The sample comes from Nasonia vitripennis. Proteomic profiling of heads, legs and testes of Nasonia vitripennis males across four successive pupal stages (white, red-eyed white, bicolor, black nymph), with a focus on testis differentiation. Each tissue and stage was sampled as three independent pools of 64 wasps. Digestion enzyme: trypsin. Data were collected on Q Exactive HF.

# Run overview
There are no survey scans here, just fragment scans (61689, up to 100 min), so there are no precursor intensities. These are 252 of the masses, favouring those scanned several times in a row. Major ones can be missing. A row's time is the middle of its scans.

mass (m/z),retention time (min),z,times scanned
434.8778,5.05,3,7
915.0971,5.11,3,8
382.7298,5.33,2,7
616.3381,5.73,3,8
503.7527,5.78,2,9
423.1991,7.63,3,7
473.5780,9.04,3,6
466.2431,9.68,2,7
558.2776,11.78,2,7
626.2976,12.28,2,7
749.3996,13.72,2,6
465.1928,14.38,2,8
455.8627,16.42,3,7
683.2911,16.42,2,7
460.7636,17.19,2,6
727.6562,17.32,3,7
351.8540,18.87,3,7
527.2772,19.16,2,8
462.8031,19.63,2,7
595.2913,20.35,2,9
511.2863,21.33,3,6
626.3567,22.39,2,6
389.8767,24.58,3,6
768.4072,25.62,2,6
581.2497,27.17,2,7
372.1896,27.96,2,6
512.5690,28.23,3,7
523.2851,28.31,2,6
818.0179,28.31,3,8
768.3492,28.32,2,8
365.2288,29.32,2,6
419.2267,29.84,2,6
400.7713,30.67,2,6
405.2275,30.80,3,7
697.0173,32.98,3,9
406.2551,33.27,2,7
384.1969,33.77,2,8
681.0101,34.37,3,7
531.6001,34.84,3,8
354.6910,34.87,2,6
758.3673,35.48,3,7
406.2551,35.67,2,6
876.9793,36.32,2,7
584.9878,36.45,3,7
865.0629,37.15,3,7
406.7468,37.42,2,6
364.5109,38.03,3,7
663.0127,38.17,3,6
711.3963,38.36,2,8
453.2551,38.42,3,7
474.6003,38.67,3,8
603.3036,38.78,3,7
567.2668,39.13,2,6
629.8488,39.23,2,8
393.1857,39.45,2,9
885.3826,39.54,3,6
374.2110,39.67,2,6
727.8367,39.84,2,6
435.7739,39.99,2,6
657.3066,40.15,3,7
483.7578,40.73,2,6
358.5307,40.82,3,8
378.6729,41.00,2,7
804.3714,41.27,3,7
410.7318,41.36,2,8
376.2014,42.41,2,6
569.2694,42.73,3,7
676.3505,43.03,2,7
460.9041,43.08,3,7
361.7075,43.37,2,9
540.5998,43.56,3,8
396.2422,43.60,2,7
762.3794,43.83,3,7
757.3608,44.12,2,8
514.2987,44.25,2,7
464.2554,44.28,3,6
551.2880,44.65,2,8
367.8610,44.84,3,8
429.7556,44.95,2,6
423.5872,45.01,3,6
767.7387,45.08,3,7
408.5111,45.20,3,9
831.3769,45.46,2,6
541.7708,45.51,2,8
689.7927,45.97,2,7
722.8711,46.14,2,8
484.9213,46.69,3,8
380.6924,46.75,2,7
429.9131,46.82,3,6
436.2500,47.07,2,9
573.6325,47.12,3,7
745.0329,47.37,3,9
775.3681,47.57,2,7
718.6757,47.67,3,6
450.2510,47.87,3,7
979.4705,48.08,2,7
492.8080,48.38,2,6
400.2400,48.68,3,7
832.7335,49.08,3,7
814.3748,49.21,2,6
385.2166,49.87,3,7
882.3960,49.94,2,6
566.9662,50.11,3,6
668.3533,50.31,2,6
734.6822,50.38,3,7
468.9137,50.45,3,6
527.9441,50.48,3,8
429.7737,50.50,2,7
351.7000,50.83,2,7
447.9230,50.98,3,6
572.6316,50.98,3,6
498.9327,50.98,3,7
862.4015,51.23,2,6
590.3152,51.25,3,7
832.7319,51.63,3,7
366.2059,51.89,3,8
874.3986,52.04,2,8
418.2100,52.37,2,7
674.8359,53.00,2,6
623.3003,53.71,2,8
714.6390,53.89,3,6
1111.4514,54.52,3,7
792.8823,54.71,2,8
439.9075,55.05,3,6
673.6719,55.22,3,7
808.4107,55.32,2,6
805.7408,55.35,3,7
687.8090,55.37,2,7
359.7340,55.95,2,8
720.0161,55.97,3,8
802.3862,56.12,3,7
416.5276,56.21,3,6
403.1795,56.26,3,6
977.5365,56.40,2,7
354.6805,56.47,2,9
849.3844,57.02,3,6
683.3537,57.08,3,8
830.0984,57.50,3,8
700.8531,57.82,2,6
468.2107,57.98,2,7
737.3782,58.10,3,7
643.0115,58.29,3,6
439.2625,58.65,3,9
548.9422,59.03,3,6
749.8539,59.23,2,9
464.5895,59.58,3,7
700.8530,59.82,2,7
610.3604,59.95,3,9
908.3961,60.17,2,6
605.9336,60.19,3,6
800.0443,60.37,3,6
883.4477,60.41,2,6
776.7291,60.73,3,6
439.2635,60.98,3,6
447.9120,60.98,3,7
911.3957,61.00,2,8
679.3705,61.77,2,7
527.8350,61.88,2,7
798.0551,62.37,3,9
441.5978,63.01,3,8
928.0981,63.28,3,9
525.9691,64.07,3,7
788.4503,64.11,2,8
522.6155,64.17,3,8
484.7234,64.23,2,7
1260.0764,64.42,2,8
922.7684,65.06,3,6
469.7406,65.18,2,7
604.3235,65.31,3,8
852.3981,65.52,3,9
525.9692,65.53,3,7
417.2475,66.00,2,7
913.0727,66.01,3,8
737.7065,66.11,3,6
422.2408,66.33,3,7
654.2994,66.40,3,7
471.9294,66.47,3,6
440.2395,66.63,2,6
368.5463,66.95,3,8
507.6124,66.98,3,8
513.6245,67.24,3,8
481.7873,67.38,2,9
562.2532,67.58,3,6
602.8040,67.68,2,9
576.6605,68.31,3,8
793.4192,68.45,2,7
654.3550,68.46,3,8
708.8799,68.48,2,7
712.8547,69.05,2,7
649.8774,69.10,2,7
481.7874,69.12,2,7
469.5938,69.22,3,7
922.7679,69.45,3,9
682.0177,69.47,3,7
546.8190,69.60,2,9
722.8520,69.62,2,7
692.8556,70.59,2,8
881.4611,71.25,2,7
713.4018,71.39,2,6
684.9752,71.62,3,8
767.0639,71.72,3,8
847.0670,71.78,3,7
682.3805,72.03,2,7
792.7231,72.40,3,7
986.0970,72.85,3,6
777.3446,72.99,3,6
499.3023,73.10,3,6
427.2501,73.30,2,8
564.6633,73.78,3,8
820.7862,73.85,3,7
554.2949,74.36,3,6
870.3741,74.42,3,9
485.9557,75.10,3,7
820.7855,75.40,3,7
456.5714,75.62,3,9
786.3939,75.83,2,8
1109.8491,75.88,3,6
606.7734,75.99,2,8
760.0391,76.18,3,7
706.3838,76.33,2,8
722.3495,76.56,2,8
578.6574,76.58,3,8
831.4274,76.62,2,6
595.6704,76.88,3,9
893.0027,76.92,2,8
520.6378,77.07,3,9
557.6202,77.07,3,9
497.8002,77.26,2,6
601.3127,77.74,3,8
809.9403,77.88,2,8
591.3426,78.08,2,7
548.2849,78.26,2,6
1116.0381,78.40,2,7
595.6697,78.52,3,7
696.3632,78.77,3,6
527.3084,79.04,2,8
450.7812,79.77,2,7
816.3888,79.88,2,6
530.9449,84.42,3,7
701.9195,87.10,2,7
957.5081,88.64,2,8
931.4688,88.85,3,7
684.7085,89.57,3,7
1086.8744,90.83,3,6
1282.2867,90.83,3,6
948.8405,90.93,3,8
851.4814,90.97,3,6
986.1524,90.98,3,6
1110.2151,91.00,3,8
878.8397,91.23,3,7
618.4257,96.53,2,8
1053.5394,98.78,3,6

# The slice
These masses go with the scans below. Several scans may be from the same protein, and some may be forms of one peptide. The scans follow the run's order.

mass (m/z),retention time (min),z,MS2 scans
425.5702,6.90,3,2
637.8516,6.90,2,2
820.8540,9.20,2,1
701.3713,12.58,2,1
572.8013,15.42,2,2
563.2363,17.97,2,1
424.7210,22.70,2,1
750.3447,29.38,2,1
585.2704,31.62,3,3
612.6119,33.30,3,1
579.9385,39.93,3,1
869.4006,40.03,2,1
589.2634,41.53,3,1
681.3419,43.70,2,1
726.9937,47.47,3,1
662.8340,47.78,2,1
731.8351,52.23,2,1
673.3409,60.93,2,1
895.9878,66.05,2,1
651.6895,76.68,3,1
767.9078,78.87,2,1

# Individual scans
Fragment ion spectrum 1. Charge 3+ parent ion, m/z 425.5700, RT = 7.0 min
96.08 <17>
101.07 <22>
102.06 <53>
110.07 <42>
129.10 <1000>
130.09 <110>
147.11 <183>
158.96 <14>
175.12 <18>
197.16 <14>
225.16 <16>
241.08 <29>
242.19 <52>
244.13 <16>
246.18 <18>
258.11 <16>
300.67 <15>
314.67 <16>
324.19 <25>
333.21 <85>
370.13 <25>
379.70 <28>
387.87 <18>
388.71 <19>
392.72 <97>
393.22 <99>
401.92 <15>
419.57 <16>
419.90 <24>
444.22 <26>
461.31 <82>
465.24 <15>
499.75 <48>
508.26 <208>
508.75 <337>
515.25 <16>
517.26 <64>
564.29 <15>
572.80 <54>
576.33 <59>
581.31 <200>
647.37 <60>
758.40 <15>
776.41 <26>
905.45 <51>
Assignments: y(1)+ 147.11, y(2)+ 246.18, y(3)+ 333.21, y(4)+ 461.31, y(5)+ 576.33, y(6)+ 647.37, y(6)++ 324.19, y(7)+ 776.41, y(7)++ 388.71, y(8)+ 905.45, y(9)++ 517.26, y(10)++ 581.31, y(10)+++ 387.87, b(2)+ 242.19, b(5)++ 314.67, y(1)-H2O+ 129.10, y(1)-NH3+ 130.09, y(7)-H2O+ 758.40, y(7)-H2O++ 379.70, y(8)-H2O++ 444.22, y(9)-H2O++ 508.26, y(9)-NH3++ 508.75, y(10)-NH3++ 572.80, b(2)-NH3+ 225.16, precursor-H2O+++ 419.57, precursor-NH3+++ 419.90, DK internal 244.13, QE internal 258.11, KQEE internal 515.25, Imm-Q 101.07, Imm-E 102.06
Match: LKQEEADKSVK
Confidence in the match: 0.99
Runners-up: none in contention

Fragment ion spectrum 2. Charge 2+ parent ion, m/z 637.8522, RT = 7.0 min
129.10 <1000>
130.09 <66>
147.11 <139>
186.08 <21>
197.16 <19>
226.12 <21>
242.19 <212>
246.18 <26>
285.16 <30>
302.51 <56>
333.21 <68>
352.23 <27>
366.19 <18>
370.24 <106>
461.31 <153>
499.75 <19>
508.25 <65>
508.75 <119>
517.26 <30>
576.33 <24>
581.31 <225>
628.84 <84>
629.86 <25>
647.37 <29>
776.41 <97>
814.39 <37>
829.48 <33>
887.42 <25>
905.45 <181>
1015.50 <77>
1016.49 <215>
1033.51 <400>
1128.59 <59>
The same neutral mass as scan 1, at another charge and at about the same time. Recurring here: that scan's y(3)+, y(4)+, y(5)+, y(6)+, y(7)+, y(8)+, y(9)++ and y(10)++.
Assignments: y(1)+ 147.11, y(2)+ 246.18, y(3)+ 333.21, y(4)+ 461.31, y(5)+ 576.33, y(6)+ 647.37, y(7)+ 776.41, y(8)+ 905.45, y(9)+ 1033.51, y(9)++ 517.26, y(10)++ 581.31, b(2)+ 242.19, b(3)+ 370.24, b(7)+ 814.39, b(10)+ 1128.59, y(1)-H2O+ 129.10, y(1)-NH3+ 130.09, y(9)-H2O+ 1015.50, y(9)-NH3+ 1016.49, y(9)-H2O++ 508.25, y(9)-NH3++ 508.75, b(3)-H2O+ 352.23, precursor-H2O++ 628.84
Match: LKQEEADKSVK
Confidence in the match: 0.99
Runners-up: none in contention

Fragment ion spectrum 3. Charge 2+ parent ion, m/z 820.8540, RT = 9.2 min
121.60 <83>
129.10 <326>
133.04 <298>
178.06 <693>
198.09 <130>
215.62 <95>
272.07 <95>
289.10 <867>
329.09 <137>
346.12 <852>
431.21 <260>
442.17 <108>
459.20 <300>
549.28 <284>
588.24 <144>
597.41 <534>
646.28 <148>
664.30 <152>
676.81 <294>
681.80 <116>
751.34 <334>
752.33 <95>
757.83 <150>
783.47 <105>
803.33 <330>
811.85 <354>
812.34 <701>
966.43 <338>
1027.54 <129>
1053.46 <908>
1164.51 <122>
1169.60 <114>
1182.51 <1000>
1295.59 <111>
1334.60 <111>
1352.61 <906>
Assignments: y(4)+ 549.28, y(5)+ 664.30, y(6)+ 751.34, y(8)+ 966.43, y(9)+ 1053.46, y(10)+ 1182.51, y(11)+ 1295.59, y(12)+ 1352.61, y(12)++ 676.81, b(2)+ 289.10, b(3)+ 346.12, b(4)+ 459.20, b(5)+ 588.24, y(1)-H2O+ 129.10, y(12)-H2O+ 1334.60, b(2)-NH3+ 272.07, b(3)-NH3+ 329.09, b(4)-NH3+ 442.17, a(1)+ 133.04, a(4)+ 431.21, precursor-H2O++ 811.85, precursor-NH3++ 812.34
Match: C[+57.0215]QGLESSQSDC[+57.0215]NKK
Confidence in the match: 0.99
Runners-up: none in contention

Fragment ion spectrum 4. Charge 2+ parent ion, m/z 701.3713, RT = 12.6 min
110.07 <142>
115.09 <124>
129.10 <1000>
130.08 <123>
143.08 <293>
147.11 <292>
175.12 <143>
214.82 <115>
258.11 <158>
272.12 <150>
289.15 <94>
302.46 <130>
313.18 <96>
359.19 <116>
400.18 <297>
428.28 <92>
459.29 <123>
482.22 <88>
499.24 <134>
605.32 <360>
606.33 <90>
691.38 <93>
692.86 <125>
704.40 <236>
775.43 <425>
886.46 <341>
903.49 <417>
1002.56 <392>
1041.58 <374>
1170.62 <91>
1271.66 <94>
Assignments: y(1)+ 147.11, y(5)+ 605.32, y(6)+ 704.40, y(7)+ 775.43, y(8)+ 903.49, y(9)+ 1002.56, b(2)+ 143.08, b(3)+ 272.12, b(4)+ 400.18, b(5)+ 499.24, y(1)-H2O+ 129.10, y(1)-NH3+ 130.08, y(8)-NH3+ 886.46, b(5)-NH3+ 482.22, a(2)+ 115.09, precursor-NH3++ 692.86, EQ internal 258.11
Match: AAEQVQAVSNKEK
Confidence in the match: 0.99
Runners-up: none in contention

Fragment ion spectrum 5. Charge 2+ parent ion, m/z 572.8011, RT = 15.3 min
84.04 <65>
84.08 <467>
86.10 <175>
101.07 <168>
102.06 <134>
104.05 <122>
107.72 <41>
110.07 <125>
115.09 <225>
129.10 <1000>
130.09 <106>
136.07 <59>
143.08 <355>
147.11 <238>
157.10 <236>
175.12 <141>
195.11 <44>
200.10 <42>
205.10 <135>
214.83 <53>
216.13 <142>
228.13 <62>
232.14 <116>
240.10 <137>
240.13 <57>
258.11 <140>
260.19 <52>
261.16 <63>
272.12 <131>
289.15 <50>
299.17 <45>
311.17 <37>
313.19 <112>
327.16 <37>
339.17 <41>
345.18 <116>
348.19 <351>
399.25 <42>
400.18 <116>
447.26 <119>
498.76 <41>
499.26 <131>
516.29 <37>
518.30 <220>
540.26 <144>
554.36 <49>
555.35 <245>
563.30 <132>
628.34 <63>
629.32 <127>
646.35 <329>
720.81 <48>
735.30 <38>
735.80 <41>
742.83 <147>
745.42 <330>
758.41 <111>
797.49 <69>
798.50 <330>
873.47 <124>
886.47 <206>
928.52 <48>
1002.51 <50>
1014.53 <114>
Relative to scan 4, the neutral mass is about 257.14 Da lighter. Shared peaks include scan 4's b(2)+, b(3)+, b(4)+, b(5)+ and y(1)+. Moved by the same mass: scan 4's y(5)+ to 348.19 (y(3)+ here), y(6)+ to 447.26 (y(4)+ here), y(7)+ to 518.30 (y(5)+ here), y(8)+ to 646.35 (y(6)+ here), y(9)+ to 745.42 (y(7)+ here).
Assignments: y(1)+ 147.11, y(2)+ 261.16, y(3)+ 348.19, y(4)+ 447.26, y(5)+ 518.30, y(6)+ 646.35, y(7)+ 745.42, y(8)+ 873.47, y(9)+ 1002.51, b(2)+ 143.08, b(3)+ 272.12, b(4)+ 400.18, b(5)+ 499.26, y(1)-H2O+ 129.10, y(1)-NH3+ 130.09, y(6)-H2O+ 628.34, y(6)-NH3+ 629.32, a(2)+ 115.09, VQA internal 299.17, Imm-E-H2O 84.04, Imm-K-NH3 84.08, Imm-Q 101.07, Imm-E 102.06
Match: AAEQVQAVSNK
Confidence in the match: 0.99
Runners-up: none in contention

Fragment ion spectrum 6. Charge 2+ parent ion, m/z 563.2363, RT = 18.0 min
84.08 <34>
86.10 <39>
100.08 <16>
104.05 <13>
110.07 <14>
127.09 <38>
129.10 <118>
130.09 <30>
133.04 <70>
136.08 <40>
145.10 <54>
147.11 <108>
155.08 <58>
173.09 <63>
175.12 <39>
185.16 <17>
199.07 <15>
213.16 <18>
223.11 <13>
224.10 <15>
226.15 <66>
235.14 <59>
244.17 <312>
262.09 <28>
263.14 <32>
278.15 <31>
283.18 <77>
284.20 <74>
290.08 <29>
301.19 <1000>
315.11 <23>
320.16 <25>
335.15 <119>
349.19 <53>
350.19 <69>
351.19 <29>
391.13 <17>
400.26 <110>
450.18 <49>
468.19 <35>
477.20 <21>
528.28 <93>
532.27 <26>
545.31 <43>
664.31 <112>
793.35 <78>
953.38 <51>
Assignments: y(1)+ 175.12, y(2)+ 335.15, y(3)+ 450.18, y(5)+ 664.31, y(6)+ 793.35, y(7)+ 953.38, y(7)++ 477.20, b(2)+ 173.09, y(7)-H2O++ 468.19, b(2)-H2O+ 155.08, b(3)-H2O+ 315.11, a(2)+ 145.10, TC[+57.0215]E internal 391.13, Imm-L/I 86.10, Imm-C(cam) 133.04
Match: ATC[+57.0215]ETIDC[+57.0215]R
Confidence in the match: 0.99
Runners-up: none in contention

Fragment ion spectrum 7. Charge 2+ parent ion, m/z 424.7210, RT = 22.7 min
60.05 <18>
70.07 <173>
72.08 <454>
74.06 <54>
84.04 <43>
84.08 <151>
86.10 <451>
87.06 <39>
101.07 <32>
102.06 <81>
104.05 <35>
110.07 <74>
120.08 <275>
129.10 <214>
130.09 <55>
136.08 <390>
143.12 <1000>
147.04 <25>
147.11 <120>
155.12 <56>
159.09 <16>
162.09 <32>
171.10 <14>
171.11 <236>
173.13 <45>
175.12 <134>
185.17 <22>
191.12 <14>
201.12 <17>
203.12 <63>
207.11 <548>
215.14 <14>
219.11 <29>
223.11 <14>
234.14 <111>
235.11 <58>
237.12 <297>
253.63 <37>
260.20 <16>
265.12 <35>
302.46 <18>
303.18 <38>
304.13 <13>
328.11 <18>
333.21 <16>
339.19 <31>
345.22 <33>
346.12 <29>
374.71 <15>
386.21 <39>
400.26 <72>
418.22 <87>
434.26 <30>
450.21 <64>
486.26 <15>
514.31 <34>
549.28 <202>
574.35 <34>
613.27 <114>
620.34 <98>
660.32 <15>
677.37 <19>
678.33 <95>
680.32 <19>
Assignments: y(1)+ 147.11, y(2)+ 234.14, y(3)+ 333.21, y(4)+ 434.26, y(6)+ 678.33, b(2)+ 171.11, y(1)-H2O+ 129.10, y(1)-NH3+ 130.09, y(6)-H2O+ 660.32, a(2)+ 143.12, TV-CO internal 173.13, TV internal 201.12, EDT-H2O internal 328.11, EDT internal 346.12, Imm-S 60.05, Imm-V 72.08, Imm-T 74.06, Imm-E-H2O 84.04, Imm-K-NH3 84.08, Imm-L/I 86.10, Imm-E 102.06
Match: GLEDTVSK
Confidence in the match: 0.99
Runners-up: none in contention

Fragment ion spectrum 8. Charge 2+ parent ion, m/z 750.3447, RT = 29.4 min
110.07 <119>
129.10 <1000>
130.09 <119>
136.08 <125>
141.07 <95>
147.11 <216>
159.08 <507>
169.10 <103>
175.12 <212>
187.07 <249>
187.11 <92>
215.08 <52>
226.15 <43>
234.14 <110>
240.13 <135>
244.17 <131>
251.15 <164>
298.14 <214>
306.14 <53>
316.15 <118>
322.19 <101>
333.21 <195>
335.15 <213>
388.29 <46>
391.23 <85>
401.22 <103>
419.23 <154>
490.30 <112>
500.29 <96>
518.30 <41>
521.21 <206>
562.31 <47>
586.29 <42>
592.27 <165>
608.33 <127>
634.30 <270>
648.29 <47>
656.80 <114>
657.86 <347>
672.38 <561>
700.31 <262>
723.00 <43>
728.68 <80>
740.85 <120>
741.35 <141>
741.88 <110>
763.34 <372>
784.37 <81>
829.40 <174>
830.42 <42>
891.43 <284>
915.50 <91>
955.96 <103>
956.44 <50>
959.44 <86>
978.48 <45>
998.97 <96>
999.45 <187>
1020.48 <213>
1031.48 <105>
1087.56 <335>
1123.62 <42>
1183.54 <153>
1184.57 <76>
Assignments: y(1)+ 175.12, y(2)+ 335.15, y(4)+ 521.21, y(5)+ 634.30, y(6)+ 763.34, y(7)+ 891.43, y(8)+ 1020.48, y(9)+ 1183.54, y(9)++ 592.27, y(10)++ 656.80, y(11)++ 700.31, b(2)+ 187.11, b(3)+ 316.15, b(8)+ 978.48, y(10)-NH3++ 648.29, b(2)-H2O+ 169.10, b(3)-H2O+ 298.14, precursor-H2O++ 740.85, Imm-Y 136.08, precursor-H2O++ isotope 741.35
Match: VSEYEKELGEC[+57.0215]R with an M+1 precursor
Confidence in the match: 0.99
Runners-up: none in contention

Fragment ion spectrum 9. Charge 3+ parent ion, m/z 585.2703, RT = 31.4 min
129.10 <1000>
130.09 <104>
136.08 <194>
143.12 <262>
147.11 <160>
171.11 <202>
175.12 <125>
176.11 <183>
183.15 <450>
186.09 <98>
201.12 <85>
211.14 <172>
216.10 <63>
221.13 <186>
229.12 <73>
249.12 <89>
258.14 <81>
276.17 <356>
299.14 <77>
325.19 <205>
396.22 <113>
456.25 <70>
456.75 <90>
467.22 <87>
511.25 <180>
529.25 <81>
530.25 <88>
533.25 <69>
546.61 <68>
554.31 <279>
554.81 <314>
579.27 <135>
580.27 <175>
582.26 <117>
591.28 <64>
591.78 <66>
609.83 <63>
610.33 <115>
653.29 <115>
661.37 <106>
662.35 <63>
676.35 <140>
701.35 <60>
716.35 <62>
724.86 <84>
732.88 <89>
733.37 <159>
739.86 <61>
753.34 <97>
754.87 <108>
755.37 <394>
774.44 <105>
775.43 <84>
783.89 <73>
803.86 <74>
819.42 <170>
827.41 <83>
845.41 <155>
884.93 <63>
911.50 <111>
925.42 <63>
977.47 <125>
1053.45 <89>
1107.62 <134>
Assignments: y(1)+ 175.12, y(3)+ 467.22, y(4)+ 582.26, y(5)+ 653.29, y(12)++ 753.34, y(13)++ 803.86, b(2)+ 249.12, a(2)+ 221.13, Imm-Y 136.08
Match: FTLAHQQM[+15.9949]QADYER
Confidence in the match: 0.90
Runners-up: none in contention

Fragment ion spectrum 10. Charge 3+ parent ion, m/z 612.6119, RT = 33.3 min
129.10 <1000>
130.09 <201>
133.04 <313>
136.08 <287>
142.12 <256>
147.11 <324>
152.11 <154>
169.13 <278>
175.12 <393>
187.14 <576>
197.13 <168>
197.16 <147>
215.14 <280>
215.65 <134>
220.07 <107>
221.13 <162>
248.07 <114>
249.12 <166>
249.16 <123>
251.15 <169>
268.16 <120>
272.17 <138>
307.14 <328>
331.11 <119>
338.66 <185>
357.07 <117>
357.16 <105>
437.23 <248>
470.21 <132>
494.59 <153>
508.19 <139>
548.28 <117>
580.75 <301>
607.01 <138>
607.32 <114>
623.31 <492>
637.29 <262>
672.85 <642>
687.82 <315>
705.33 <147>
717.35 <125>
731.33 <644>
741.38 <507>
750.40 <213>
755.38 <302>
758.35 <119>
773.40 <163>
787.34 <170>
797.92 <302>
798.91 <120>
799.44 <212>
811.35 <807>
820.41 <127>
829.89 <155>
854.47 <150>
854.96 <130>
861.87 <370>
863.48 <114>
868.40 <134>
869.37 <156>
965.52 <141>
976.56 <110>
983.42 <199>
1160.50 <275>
Assignments: y(1)+ 147.11, y(2)+ 307.14, y(3)+ 470.21, y(6)+ 787.34, y(9)+ 1160.50, y(9)++ 580.75, y(10)++ 637.29, y(11)++ 687.82, y(12)++ 731.33, y(13)++ 811.35, y(14)++ 861.87, b(2)+ 215.14, y(1)-H2O+ 129.10, y(1)-NH3+ 130.09, b(2)-H2O+ 197.13, b(3)-H2O+ 357.16, a(2)+ 187.14, Imm-C(cam) 133.04, Imm-Y 136.08
Match: LTC[+57.0215]STLGC[+57.0215]RPGYYC[+57.0215]K
Confidence in the match: 0.99
Runners-up: none in contention

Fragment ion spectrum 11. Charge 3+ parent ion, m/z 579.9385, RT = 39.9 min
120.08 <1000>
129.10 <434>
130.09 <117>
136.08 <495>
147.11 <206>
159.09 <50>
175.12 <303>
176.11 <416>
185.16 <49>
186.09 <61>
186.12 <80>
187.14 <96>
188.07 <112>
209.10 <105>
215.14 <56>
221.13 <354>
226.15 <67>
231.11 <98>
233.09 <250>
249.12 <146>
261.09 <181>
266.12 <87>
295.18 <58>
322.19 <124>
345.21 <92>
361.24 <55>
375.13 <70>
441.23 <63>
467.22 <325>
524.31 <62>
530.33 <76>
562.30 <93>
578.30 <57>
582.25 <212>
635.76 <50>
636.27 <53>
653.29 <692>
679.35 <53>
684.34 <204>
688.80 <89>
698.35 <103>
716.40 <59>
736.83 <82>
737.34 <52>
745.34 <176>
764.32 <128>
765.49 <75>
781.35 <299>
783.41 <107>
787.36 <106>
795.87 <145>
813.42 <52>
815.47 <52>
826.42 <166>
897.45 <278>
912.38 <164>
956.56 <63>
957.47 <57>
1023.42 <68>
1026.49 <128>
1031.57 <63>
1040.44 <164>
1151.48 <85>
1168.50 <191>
Compared with scan 9, the neutral mass is about 16.00 Da lighter. Recurring here: scan 9's b(2)+, y(1)+, y(3)+, y(4)+ and y(5)+. Moved by the same mass, divided by the ion's charge: that scan's y(12)++ to 745.34, y(13)++ to 795.87.
Assignments: y(1)+ 175.12, y(3)+ 467.22, y(4)+ 582.25, y(5)+ 653.29, y(6)+ 781.35, y(7)+ 912.38, y(8)+ 1040.44, y(9)+ 1168.50, y(11)++ 688.80, y(12)++ 745.34, y(13)++ 795.87, b(2)+ 249.12, b(6)+ 698.35, b(7)+ 826.42, y(5)-NH3+ 636.27, y(6)-NH3+ 764.32, y(8)-NH3+ 1023.42, y(9)-NH3+ 1151.48, y(12)-NH3++ 736.83, y(13)-NH3++ 787.36, b(2)-H2O+ 231.11, a(2)+ 221.13, TL-CO internal 187.14, AH internal 209.10, TL internal 215.14, HQ internal 266.12, LAH internal 322.19, Imm-F 120.08, Imm-Y 136.08
Match: FTLAHQQMQADYER
Confidence in the match: 0.99
Runners-up: none in contention

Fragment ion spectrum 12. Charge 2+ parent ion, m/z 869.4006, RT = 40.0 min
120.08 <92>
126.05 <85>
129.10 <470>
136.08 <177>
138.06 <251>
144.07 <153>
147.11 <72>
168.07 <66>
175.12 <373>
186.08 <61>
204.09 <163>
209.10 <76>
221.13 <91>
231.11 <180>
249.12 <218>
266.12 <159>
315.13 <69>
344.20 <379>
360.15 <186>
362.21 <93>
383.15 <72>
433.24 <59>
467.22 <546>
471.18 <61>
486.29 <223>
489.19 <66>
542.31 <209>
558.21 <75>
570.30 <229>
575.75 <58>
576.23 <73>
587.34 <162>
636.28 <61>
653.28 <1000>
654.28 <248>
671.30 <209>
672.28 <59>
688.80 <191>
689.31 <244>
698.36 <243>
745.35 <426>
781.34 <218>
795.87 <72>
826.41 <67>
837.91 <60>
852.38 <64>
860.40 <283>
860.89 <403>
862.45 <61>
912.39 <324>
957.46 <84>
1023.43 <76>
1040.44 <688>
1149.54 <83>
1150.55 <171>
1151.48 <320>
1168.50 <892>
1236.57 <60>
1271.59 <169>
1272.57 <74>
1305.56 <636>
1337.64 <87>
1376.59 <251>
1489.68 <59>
Same neutral mass as scan 11, in a different charge state and at about the same time. Recurring here: scan 11's y(5)+, y(6)+, y(7)+, y(8)+, y(9)+, y(11)++, y(12)++ and y(13)++.
Assignments: y(1)+ 175.12, y(3)+ 467.22, y(5)+ 653.28, y(6)+ 781.34, y(7)+ 912.39, y(8)+ 1040.44, y(9)+ 1168.50, y(10)+ 1305.56, y(11)+ 1376.59, y(11)++ 688.80, y(12)+ 1489.68, y(12)++ 745.35, y(13)++ 795.87, b(2)+ 249.12, b(3)+ 362.21, b(4)+ 433.24, b(5)+ 570.30, b(6)+ 698.36, b(7)+ 826.41, b(8)+ 957.46, b(11)+ 1271.59, y(8)-NH3+ 1023.43, y(9)-NH3+ 1151.48, y(9)-H2O++ 575.75, y(9)-NH3++ 576.23, b(2)-H2O+ 231.11, b(3)-H2O+ 344.20, a(2)+ 221.13, a(5)+ 542.31, precursor-H2O++ 860.40, precursor-NH3++ 860.89, AH internal 209.10, HQ internal 266.12, QAD internal 315.13, Imm-F 120.08, Imm-Y 136.08, y(11)++ isotope 689.31
Match: FTLAHQQMQADYER
Confidence in the match: 0.99
Runners-up: none in contention

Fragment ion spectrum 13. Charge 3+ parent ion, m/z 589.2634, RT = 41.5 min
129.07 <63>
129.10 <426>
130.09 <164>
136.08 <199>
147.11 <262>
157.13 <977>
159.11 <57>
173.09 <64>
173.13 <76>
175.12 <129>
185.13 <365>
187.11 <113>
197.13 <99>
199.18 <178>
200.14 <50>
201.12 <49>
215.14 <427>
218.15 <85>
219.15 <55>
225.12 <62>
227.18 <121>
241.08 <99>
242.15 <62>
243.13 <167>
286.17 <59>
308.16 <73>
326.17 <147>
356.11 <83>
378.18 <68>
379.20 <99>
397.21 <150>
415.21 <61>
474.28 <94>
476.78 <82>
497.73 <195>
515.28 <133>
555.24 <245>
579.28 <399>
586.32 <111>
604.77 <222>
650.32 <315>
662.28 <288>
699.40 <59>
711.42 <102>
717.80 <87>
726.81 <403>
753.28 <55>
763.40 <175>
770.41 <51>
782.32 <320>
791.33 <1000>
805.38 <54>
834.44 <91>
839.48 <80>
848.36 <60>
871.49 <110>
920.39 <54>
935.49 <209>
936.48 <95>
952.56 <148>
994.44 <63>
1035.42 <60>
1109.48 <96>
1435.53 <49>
Assignments: y(1)+ 147.11, y(2)+ 218.15, y(3)+ 378.18, y(8)+ 994.44, y(8)++ 497.73, y(9)+ 1109.48, y(9)++ 555.24, y(10)++ 604.77, y(11)++ 662.28, y(12)++ 726.81, y(13)++ 791.33, b(2)+ 185.13, y(1)-H2O+ 129.10, y(1)-NH3+ 130.09, y(2)-H2O+ 200.14, y(2)-NH3+ 201.12, y(12)-H2O++ 717.80, y(13)-H2O++ 782.32, a(2)+ 157.13, a(3)+ 286.17
Match: ALEEDVDAMREEC[+57.0215]AK
Confidence in the match: 0.99
Runners-up: none in contention
Looks chimeric with: EITALAPSTM[+15.9949]K (2+, m/z 589.31): b(2)+ 243.13, b(4)+ 415.21, y(5)+ 579.28, y(6)+ 650.32, y(7)+ 763.40, y(8)+ 834.44, y(9)+ 935.49

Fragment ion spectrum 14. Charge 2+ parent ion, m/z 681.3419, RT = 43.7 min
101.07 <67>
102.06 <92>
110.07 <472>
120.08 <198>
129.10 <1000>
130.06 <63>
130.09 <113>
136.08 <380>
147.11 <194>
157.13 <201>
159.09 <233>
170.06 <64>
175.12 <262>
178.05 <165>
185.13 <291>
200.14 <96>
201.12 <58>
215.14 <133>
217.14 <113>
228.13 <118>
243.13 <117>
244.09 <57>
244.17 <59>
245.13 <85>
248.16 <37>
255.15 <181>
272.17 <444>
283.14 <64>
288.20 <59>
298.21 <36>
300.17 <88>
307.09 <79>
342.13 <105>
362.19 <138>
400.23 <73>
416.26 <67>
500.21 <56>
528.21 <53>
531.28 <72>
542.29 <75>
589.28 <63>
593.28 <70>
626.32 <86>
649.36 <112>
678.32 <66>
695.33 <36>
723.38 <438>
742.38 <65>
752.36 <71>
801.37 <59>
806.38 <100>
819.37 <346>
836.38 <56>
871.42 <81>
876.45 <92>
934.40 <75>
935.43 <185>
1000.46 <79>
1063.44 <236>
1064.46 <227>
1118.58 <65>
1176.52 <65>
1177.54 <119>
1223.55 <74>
Assignments: y(1)+ 175.12, y(2)+ 288.20, y(3)+ 416.26, y(4)+ 531.28, y(5)+ 678.32, y(6)+ 806.38, y(7)+ 935.43, y(8)+ 1064.46, y(9)+ 1177.54, y(9)++ 589.28, b(2)+ 185.13, b(3)+ 298.21, y(6)-CH4SO+ 742.38, y(7)-CH4SO+ 871.42, y(8)-CH4SO+ 1000.46, a(2)+ 157.13, Imm-Q 101.07, Imm-E 102.06
Match: LALEEQM[+15.9949]DQLR
Confidence in the match: 0.99
Runners-up: none in contention

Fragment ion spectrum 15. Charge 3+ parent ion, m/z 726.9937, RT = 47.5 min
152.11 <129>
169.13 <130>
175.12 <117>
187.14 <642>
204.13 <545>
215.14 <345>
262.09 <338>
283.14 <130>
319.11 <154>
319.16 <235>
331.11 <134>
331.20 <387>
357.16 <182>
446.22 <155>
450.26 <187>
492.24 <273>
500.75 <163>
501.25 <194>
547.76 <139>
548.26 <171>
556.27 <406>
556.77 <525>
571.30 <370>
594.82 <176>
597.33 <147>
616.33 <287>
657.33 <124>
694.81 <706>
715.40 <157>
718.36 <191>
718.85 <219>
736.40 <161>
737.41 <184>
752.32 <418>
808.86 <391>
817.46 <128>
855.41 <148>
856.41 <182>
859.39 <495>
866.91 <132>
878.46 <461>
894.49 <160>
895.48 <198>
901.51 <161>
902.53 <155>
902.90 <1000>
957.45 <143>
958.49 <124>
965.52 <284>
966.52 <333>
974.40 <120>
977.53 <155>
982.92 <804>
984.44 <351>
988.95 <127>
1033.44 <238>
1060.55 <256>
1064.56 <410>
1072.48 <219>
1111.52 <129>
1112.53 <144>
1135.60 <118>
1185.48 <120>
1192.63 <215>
Assignments: y(2)+ 204.13, y(3)+ 319.16, y(9)+ 1072.48, y(11)++ 694.81, y(12)++ 752.32, y(13)++ 808.86, y(14)++ 859.39, y(15)++ 902.90, y(16)++ 982.92, y(17)++ 1033.44, b(2)+ 215.14, y(16)-NH3++ 974.40, b(3)-H2O+ 357.16, a(2)+ 187.14
Match: LTC[+57.0215]STIDC[+57.0215]RPGYYC[+57.0215]LDGK
Confidence in the match: 0.99
Runners-up: none in contention
Looks chimeric with: M[+15.9949]NGASVYVGIDPSK (2+, m/z 727.35): b(2)+ 262.09, b(3)+ 319.11, y(3)+ 331.20, y(4)+ 446.22, y(6)+ 616.33, y(7)+ 715.40, y(8)+ 878.46, y(9)+ 977.53, y(10)+ 1064.56, y(11)+ 1135.60, y(12)+ 1192.63

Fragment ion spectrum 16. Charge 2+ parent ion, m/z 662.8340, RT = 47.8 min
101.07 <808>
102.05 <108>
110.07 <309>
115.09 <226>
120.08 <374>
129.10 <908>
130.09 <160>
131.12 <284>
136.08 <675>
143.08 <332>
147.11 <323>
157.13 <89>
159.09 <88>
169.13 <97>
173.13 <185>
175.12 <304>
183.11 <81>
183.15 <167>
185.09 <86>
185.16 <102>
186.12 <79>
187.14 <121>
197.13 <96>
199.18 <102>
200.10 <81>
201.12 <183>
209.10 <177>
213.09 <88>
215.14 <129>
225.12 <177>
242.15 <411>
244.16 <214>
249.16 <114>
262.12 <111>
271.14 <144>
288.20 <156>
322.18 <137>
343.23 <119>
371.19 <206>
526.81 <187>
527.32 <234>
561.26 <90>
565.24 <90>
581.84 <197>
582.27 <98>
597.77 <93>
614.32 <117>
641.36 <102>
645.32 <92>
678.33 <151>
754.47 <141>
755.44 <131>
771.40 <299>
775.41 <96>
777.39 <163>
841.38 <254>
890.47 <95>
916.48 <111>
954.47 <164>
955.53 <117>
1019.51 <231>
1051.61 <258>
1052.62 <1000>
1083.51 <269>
Assignments: y(1)+ 175.12, y(4)+ 565.24, y(5)+ 678.33, y(6)+ 841.38, y(7)+ 954.47, y(8)+ 1083.51, b(2)+ 242.15, b(3)+ 371.19, y(5)-CH4SO+ 614.32, y(6)-CH4SO+ 777.39, y(7)-CH4SO+ 890.47, y(8)-CH4SO+ 1019.51, y(9)-NH3++ 597.77, b(2)-NH3+ 225.12, Imm-Q 101.07, Imm-E 102.05, Imm-Y 136.08
Match: LQELYLM[+15.9949]NER
Confidence in the match: 0.99
Runners-up: none in contention

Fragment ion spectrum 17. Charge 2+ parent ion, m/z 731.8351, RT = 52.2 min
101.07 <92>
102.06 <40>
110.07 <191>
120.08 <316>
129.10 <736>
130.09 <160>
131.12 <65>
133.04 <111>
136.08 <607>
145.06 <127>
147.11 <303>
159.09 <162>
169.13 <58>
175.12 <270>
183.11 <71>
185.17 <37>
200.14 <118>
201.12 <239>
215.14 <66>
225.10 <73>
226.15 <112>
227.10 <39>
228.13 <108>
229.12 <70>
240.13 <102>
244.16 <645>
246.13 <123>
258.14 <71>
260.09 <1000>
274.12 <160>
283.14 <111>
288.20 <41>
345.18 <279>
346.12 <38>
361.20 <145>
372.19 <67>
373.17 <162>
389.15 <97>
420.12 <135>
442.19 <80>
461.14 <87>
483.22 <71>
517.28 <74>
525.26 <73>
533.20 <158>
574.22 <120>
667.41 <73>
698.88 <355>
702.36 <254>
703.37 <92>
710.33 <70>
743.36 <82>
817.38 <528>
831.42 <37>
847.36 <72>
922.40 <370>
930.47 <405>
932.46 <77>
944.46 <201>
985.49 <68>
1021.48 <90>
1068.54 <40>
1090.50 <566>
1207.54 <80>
Assignments: y(1)+ 147.11, y(2)+ 244.16, y(4)+ 517.28, y(6)+ 702.36, y(7)+ 817.38, y(8)+ 930.47, y(9)+ 1090.50, b(2)+ 145.06, b(3)+ 260.09, b(4)+ 373.17, b(5)+ 533.20, y(1)-H2O+ 129.10, y(1)-NH3+ 130.09, y(2)-H2O+ 226.15, a(4)+ 345.18, GQC[+57.0215] internal 346.12, DIC[+57.0215] internal 389.15, DGQC[+57.0215] internal 461.14, Imm-Q 101.07, Imm-C(cam) 133.04
Match: SGDIC[+57.0215]IDGQC[+57.0215]IPK
Confidence in the match: 0.99
Runners-up: none in contention

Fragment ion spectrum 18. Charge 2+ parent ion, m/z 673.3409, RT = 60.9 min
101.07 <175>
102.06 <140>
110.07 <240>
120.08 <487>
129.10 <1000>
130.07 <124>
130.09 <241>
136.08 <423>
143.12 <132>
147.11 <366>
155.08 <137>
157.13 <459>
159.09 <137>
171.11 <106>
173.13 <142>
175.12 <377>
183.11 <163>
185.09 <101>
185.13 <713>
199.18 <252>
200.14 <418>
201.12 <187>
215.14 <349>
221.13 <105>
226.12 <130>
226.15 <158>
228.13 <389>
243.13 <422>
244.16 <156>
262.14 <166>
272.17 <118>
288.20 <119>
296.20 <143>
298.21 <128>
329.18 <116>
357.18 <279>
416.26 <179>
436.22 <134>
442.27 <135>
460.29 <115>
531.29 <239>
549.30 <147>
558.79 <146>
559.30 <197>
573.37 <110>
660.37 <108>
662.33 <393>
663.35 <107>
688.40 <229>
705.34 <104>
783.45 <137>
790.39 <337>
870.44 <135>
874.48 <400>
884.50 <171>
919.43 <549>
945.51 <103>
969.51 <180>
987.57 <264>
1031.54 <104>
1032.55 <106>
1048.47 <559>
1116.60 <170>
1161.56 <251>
Compared with scan 14, this peptide measures about 16.00 Da lighter. Shared peaks include that scan's b(2)+, b(3)+, y(1)+, y(2)+, y(3)+ and y(4)+. Shifted by that mass: scan 14's y(5)+ to 662.33, y(6)+ to 790.39, y(7)+ to 919.43, y(8)+ to 1048.47, y(9)+ to 1161.56.
Assignments: y(1)+ 175.12, y(2)+ 288.20, y(3)+ 416.26, y(4)+ 531.29, y(5)+ 662.33, y(6)+ 790.39, y(7)+ 919.43, y(8)+ 1048.47, y(9)+ 1161.56, b(2)+ 185.13, b(3)+ 298.21, a(2)+ 157.13, DQL internal 357.18, Imm-Q 101.07, Imm-E 102.06
Match: LALEEQMDQLR
Confidence in the match: 0.99
Runners-up: none in contention

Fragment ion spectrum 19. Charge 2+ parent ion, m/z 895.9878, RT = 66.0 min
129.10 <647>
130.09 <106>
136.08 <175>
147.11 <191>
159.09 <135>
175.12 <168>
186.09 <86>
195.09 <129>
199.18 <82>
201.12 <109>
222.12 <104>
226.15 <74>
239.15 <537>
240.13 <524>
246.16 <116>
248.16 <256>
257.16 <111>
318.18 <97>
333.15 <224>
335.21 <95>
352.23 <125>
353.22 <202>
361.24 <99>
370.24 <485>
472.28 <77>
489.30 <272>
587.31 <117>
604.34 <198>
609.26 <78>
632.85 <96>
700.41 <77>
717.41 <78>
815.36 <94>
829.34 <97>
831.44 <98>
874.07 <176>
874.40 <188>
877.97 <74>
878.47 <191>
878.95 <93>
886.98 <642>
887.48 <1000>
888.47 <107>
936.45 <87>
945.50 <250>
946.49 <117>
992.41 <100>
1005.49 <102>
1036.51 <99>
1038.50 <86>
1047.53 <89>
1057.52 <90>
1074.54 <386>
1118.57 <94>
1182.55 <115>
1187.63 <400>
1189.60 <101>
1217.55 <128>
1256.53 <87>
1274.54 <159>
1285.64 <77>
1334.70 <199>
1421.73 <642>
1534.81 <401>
Assignments: y(1)+ 147.11, y(2)+ 248.16, y(3)+ 361.24, y(4)+ 489.30, y(6)+ 717.41, y(7)+ 831.44, y(8)+ 945.50, y(11)+ 1334.70, y(12)+ 1421.73, y(13)+ 1534.81, b(2)+ 257.16, b(3)+ 370.24, b(5)+ 604.34, b(9)+ 1074.54, b(10)+ 1187.63, y(1)-H2O+ 129.10, y(1)-NH3+ 130.09, y(4)-NH3+ 472.28, b(2)-H2O+ 239.15, b(2)-NH3+ 240.13, b(3)-H2O+ 352.23, b(3)-NH3+ 353.22, b(5)-NH3+ 587.31, b(6)-NH3+ 700.41, b(9)-NH3+ 1057.52, b(11)-NH3+ 1285.64, precursor-H2O++ 886.98, precursor-NH3++ 887.48, IS internal 201.12
Match: QKISFLENNLDQLTK
Confidence in the match: 0.99
Runners-up: none in contention

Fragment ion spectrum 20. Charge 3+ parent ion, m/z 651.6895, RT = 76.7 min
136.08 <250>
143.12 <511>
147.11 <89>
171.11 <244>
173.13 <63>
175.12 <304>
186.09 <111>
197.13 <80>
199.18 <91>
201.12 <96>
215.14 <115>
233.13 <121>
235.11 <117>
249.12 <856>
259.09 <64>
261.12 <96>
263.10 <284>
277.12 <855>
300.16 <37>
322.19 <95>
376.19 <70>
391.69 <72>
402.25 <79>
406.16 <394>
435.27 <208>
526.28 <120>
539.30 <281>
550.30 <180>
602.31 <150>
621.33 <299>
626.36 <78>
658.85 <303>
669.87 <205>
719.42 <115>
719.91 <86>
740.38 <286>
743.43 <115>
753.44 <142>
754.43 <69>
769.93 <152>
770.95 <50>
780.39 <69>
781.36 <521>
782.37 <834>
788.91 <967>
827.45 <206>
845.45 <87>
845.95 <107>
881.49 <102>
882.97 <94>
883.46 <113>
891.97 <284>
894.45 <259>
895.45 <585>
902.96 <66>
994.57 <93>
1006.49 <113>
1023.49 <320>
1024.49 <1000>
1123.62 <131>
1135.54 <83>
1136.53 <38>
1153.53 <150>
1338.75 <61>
Assignments: y(1)+ 175.12, y(3)+ 402.25, y(4)+ 539.30, y(6)+ 753.44, y(7)+ 881.49, y(8)+ 994.57, y(9)+ 1123.62, y(10)++ 626.36, y(11)+ 1338.75, y(11)++ 669.87, y(12)++ 719.42, y(13)++ 769.93, y(14)++ 827.45, y(15)++ 891.97, b(2)+ 171.11, b(3)+ 300.16, y(15)-H2O++ 882.97, y(15)-NH3++ 883.46, a(2)+ 143.12
Match: GLEDTVSKELQTLHNLR
Confidence in the match: 0.90
Runners-up: none in contention

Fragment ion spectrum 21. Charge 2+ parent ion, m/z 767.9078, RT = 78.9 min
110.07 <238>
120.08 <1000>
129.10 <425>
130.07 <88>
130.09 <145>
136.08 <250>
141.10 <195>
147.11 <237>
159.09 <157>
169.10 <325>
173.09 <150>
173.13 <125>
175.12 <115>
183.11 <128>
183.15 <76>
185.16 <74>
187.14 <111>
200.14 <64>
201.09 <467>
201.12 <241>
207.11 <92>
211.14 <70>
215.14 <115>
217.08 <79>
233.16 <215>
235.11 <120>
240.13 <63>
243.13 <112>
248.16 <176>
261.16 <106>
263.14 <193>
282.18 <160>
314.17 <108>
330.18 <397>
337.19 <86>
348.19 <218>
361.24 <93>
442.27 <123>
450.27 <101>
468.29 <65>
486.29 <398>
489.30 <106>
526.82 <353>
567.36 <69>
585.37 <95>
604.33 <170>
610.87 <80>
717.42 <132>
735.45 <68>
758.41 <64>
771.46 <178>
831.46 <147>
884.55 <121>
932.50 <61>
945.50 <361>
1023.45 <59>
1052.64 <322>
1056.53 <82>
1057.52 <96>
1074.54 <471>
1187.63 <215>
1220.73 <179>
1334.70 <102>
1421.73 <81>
Compared with scan 19, this peptide measures about 256.16 Da lighter. The peaks in common include scan 19's y(2)+, y(3)+, y(4)+, y(6)+, y(7)+, y(8)+, y(11)+ and y(12)+.
Assignments: y(1)+ 147.11, y(2)+ 248.16, y(3)+ 361.24, y(4)+ 489.30, y(5)+ 604.33, y(6)+ 717.42, y(7)+ 831.46, y(8)+ 945.50, y(9)+ 1074.54, y(10)+ 1187.63, y(11)+ 1334.70, y(12)+ 1421.73, b(2)+ 201.12, b(3)+ 348.19, y(1)-H2O+ 129.10, y(1)-NH3+ 130.09, y(9)-H2O+ 1056.53, y(9)-NH3+ 1057.52, b(2)-H2O+ 183.11, b(3)-H2O+ 330.18, a(2)+ 173.13, LT-CO internal 187.14, SF-CO internal 207.11, LT internal 215.14, FL-CO internal 233.16, SF internal 235.11, LE internal 243.13, FL internal 261.16, Imm-F 120.08
Match: ISFLENNLDQLTK
Confidence in the match: 0.99
Runners-up: none in contention
Looks chimeric with: AELPAPALSVVPLEK (2+, m/z 767.45): b(2)+ 201.09, b(3)+ 314.17, y(4)+ 486.29, y(7)+ 771.46, y(8)+ 884.55, y(10)+ 1052.64, y(12)+ 1220.73

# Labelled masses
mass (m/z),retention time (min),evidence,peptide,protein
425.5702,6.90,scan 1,LKQEEADKSVK,Kinesin-like protein (A0A7M7TDY1)
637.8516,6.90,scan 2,LKQEEADKSVK,Kinesin-like protein (A0A7M7TDY1)
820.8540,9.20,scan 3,C[+57.0215]QGLESSQSDC[+57.0215]NKK,Kinesin-like protein (A0A7M7TDY1)
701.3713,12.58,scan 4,AAEQVQAVSNKEK,Kinesin-like protein (A0A7M7TDY1)
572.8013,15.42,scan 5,AAEQVQAVSNK,Kinesin-like protein (A0A7M7TDY1)
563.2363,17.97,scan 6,ATC[+57.0215]ETIDC[+57.0215]R,Follistatin-like domain-containing protein (A0A7M6URK7)
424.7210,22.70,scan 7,GLEDTVSK,Kinesin-like protein (A0A7M7TDY1)
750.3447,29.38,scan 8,VSEYEKELGEC[+57.0215]R with an M+1 precursor,Kinesin-like protein (A0A7M7TDY1)
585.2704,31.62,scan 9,FTLAHQQM[+15.9949]QADYER,Kinesin-like protein (A0A7M7TDY1)
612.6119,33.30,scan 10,LTC[+57.0215]STLGC[+57.0215]RPGYYC[+57.0215]K,Follistatin-like domain-containing protein (A0A7M6URK7)
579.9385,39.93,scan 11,FTLAHQQMQADYER,Kinesin-like protein (A0A7M7TDY1)
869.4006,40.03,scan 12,FTLAHQQMQADYER,Kinesin-like protein (A0A7M7TDY1)
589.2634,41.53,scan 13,ALEEDVDAMREEC[+57.0215]AK,Kinesin-like protein (A0A7M7TDY1)
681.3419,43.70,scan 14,LALEEQM[+15.9949]DQLR,Kinesin-like protein (A0A7M7TDY1)
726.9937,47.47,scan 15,LTC[+57.0215]STIDC[+57.0215]RPGYYC[+57.0215]LDGK,Follistatin-like domain-containing protein (A0A7M6URK7)
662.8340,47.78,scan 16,LQELYLM[+15.9949]NER,Kinesin-like protein (A0A7M7TDY1)
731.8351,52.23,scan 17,SGDIC[+57.0215]IDGQC[+57.0215]IPK,Follistatin-like domain-containing protein (A0A7M6URK7)
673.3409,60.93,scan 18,LALEEQMDQLR,Kinesin-like protein (A0A7M7TDY1)
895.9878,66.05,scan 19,QKISFLENNLDQLTK,Kinesin-like protein (A0A7M7TDY1)
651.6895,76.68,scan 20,GLEDTVSKELQTLHNLR,Kinesin-like protein (A0A7M7TDY1)
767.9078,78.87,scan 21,ISFLENNLDQLTK,Kinesin-like protein (A0A7M7TDY1)

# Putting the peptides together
- Scans 1, 2, 3, 4, 5, 7, 8, 9, 11, 12, 13, 14, 16, 18, 19, 20 and 21: 13 peptides of Kinesin-like protein (A0A7M7TDY1). These scans cover residues 635-660, 686-700, 703-715, 727-737, 768-802, 812-828 and 859-873 of its 998 residues.
- Scans 6, 10, 15 and 17: 4 peptides of Follistatin-like domain-containing protein (100302002, A0A7M6URK7). These scans cover residues 44-58, 69-86 and 91-112 of its 185 residues.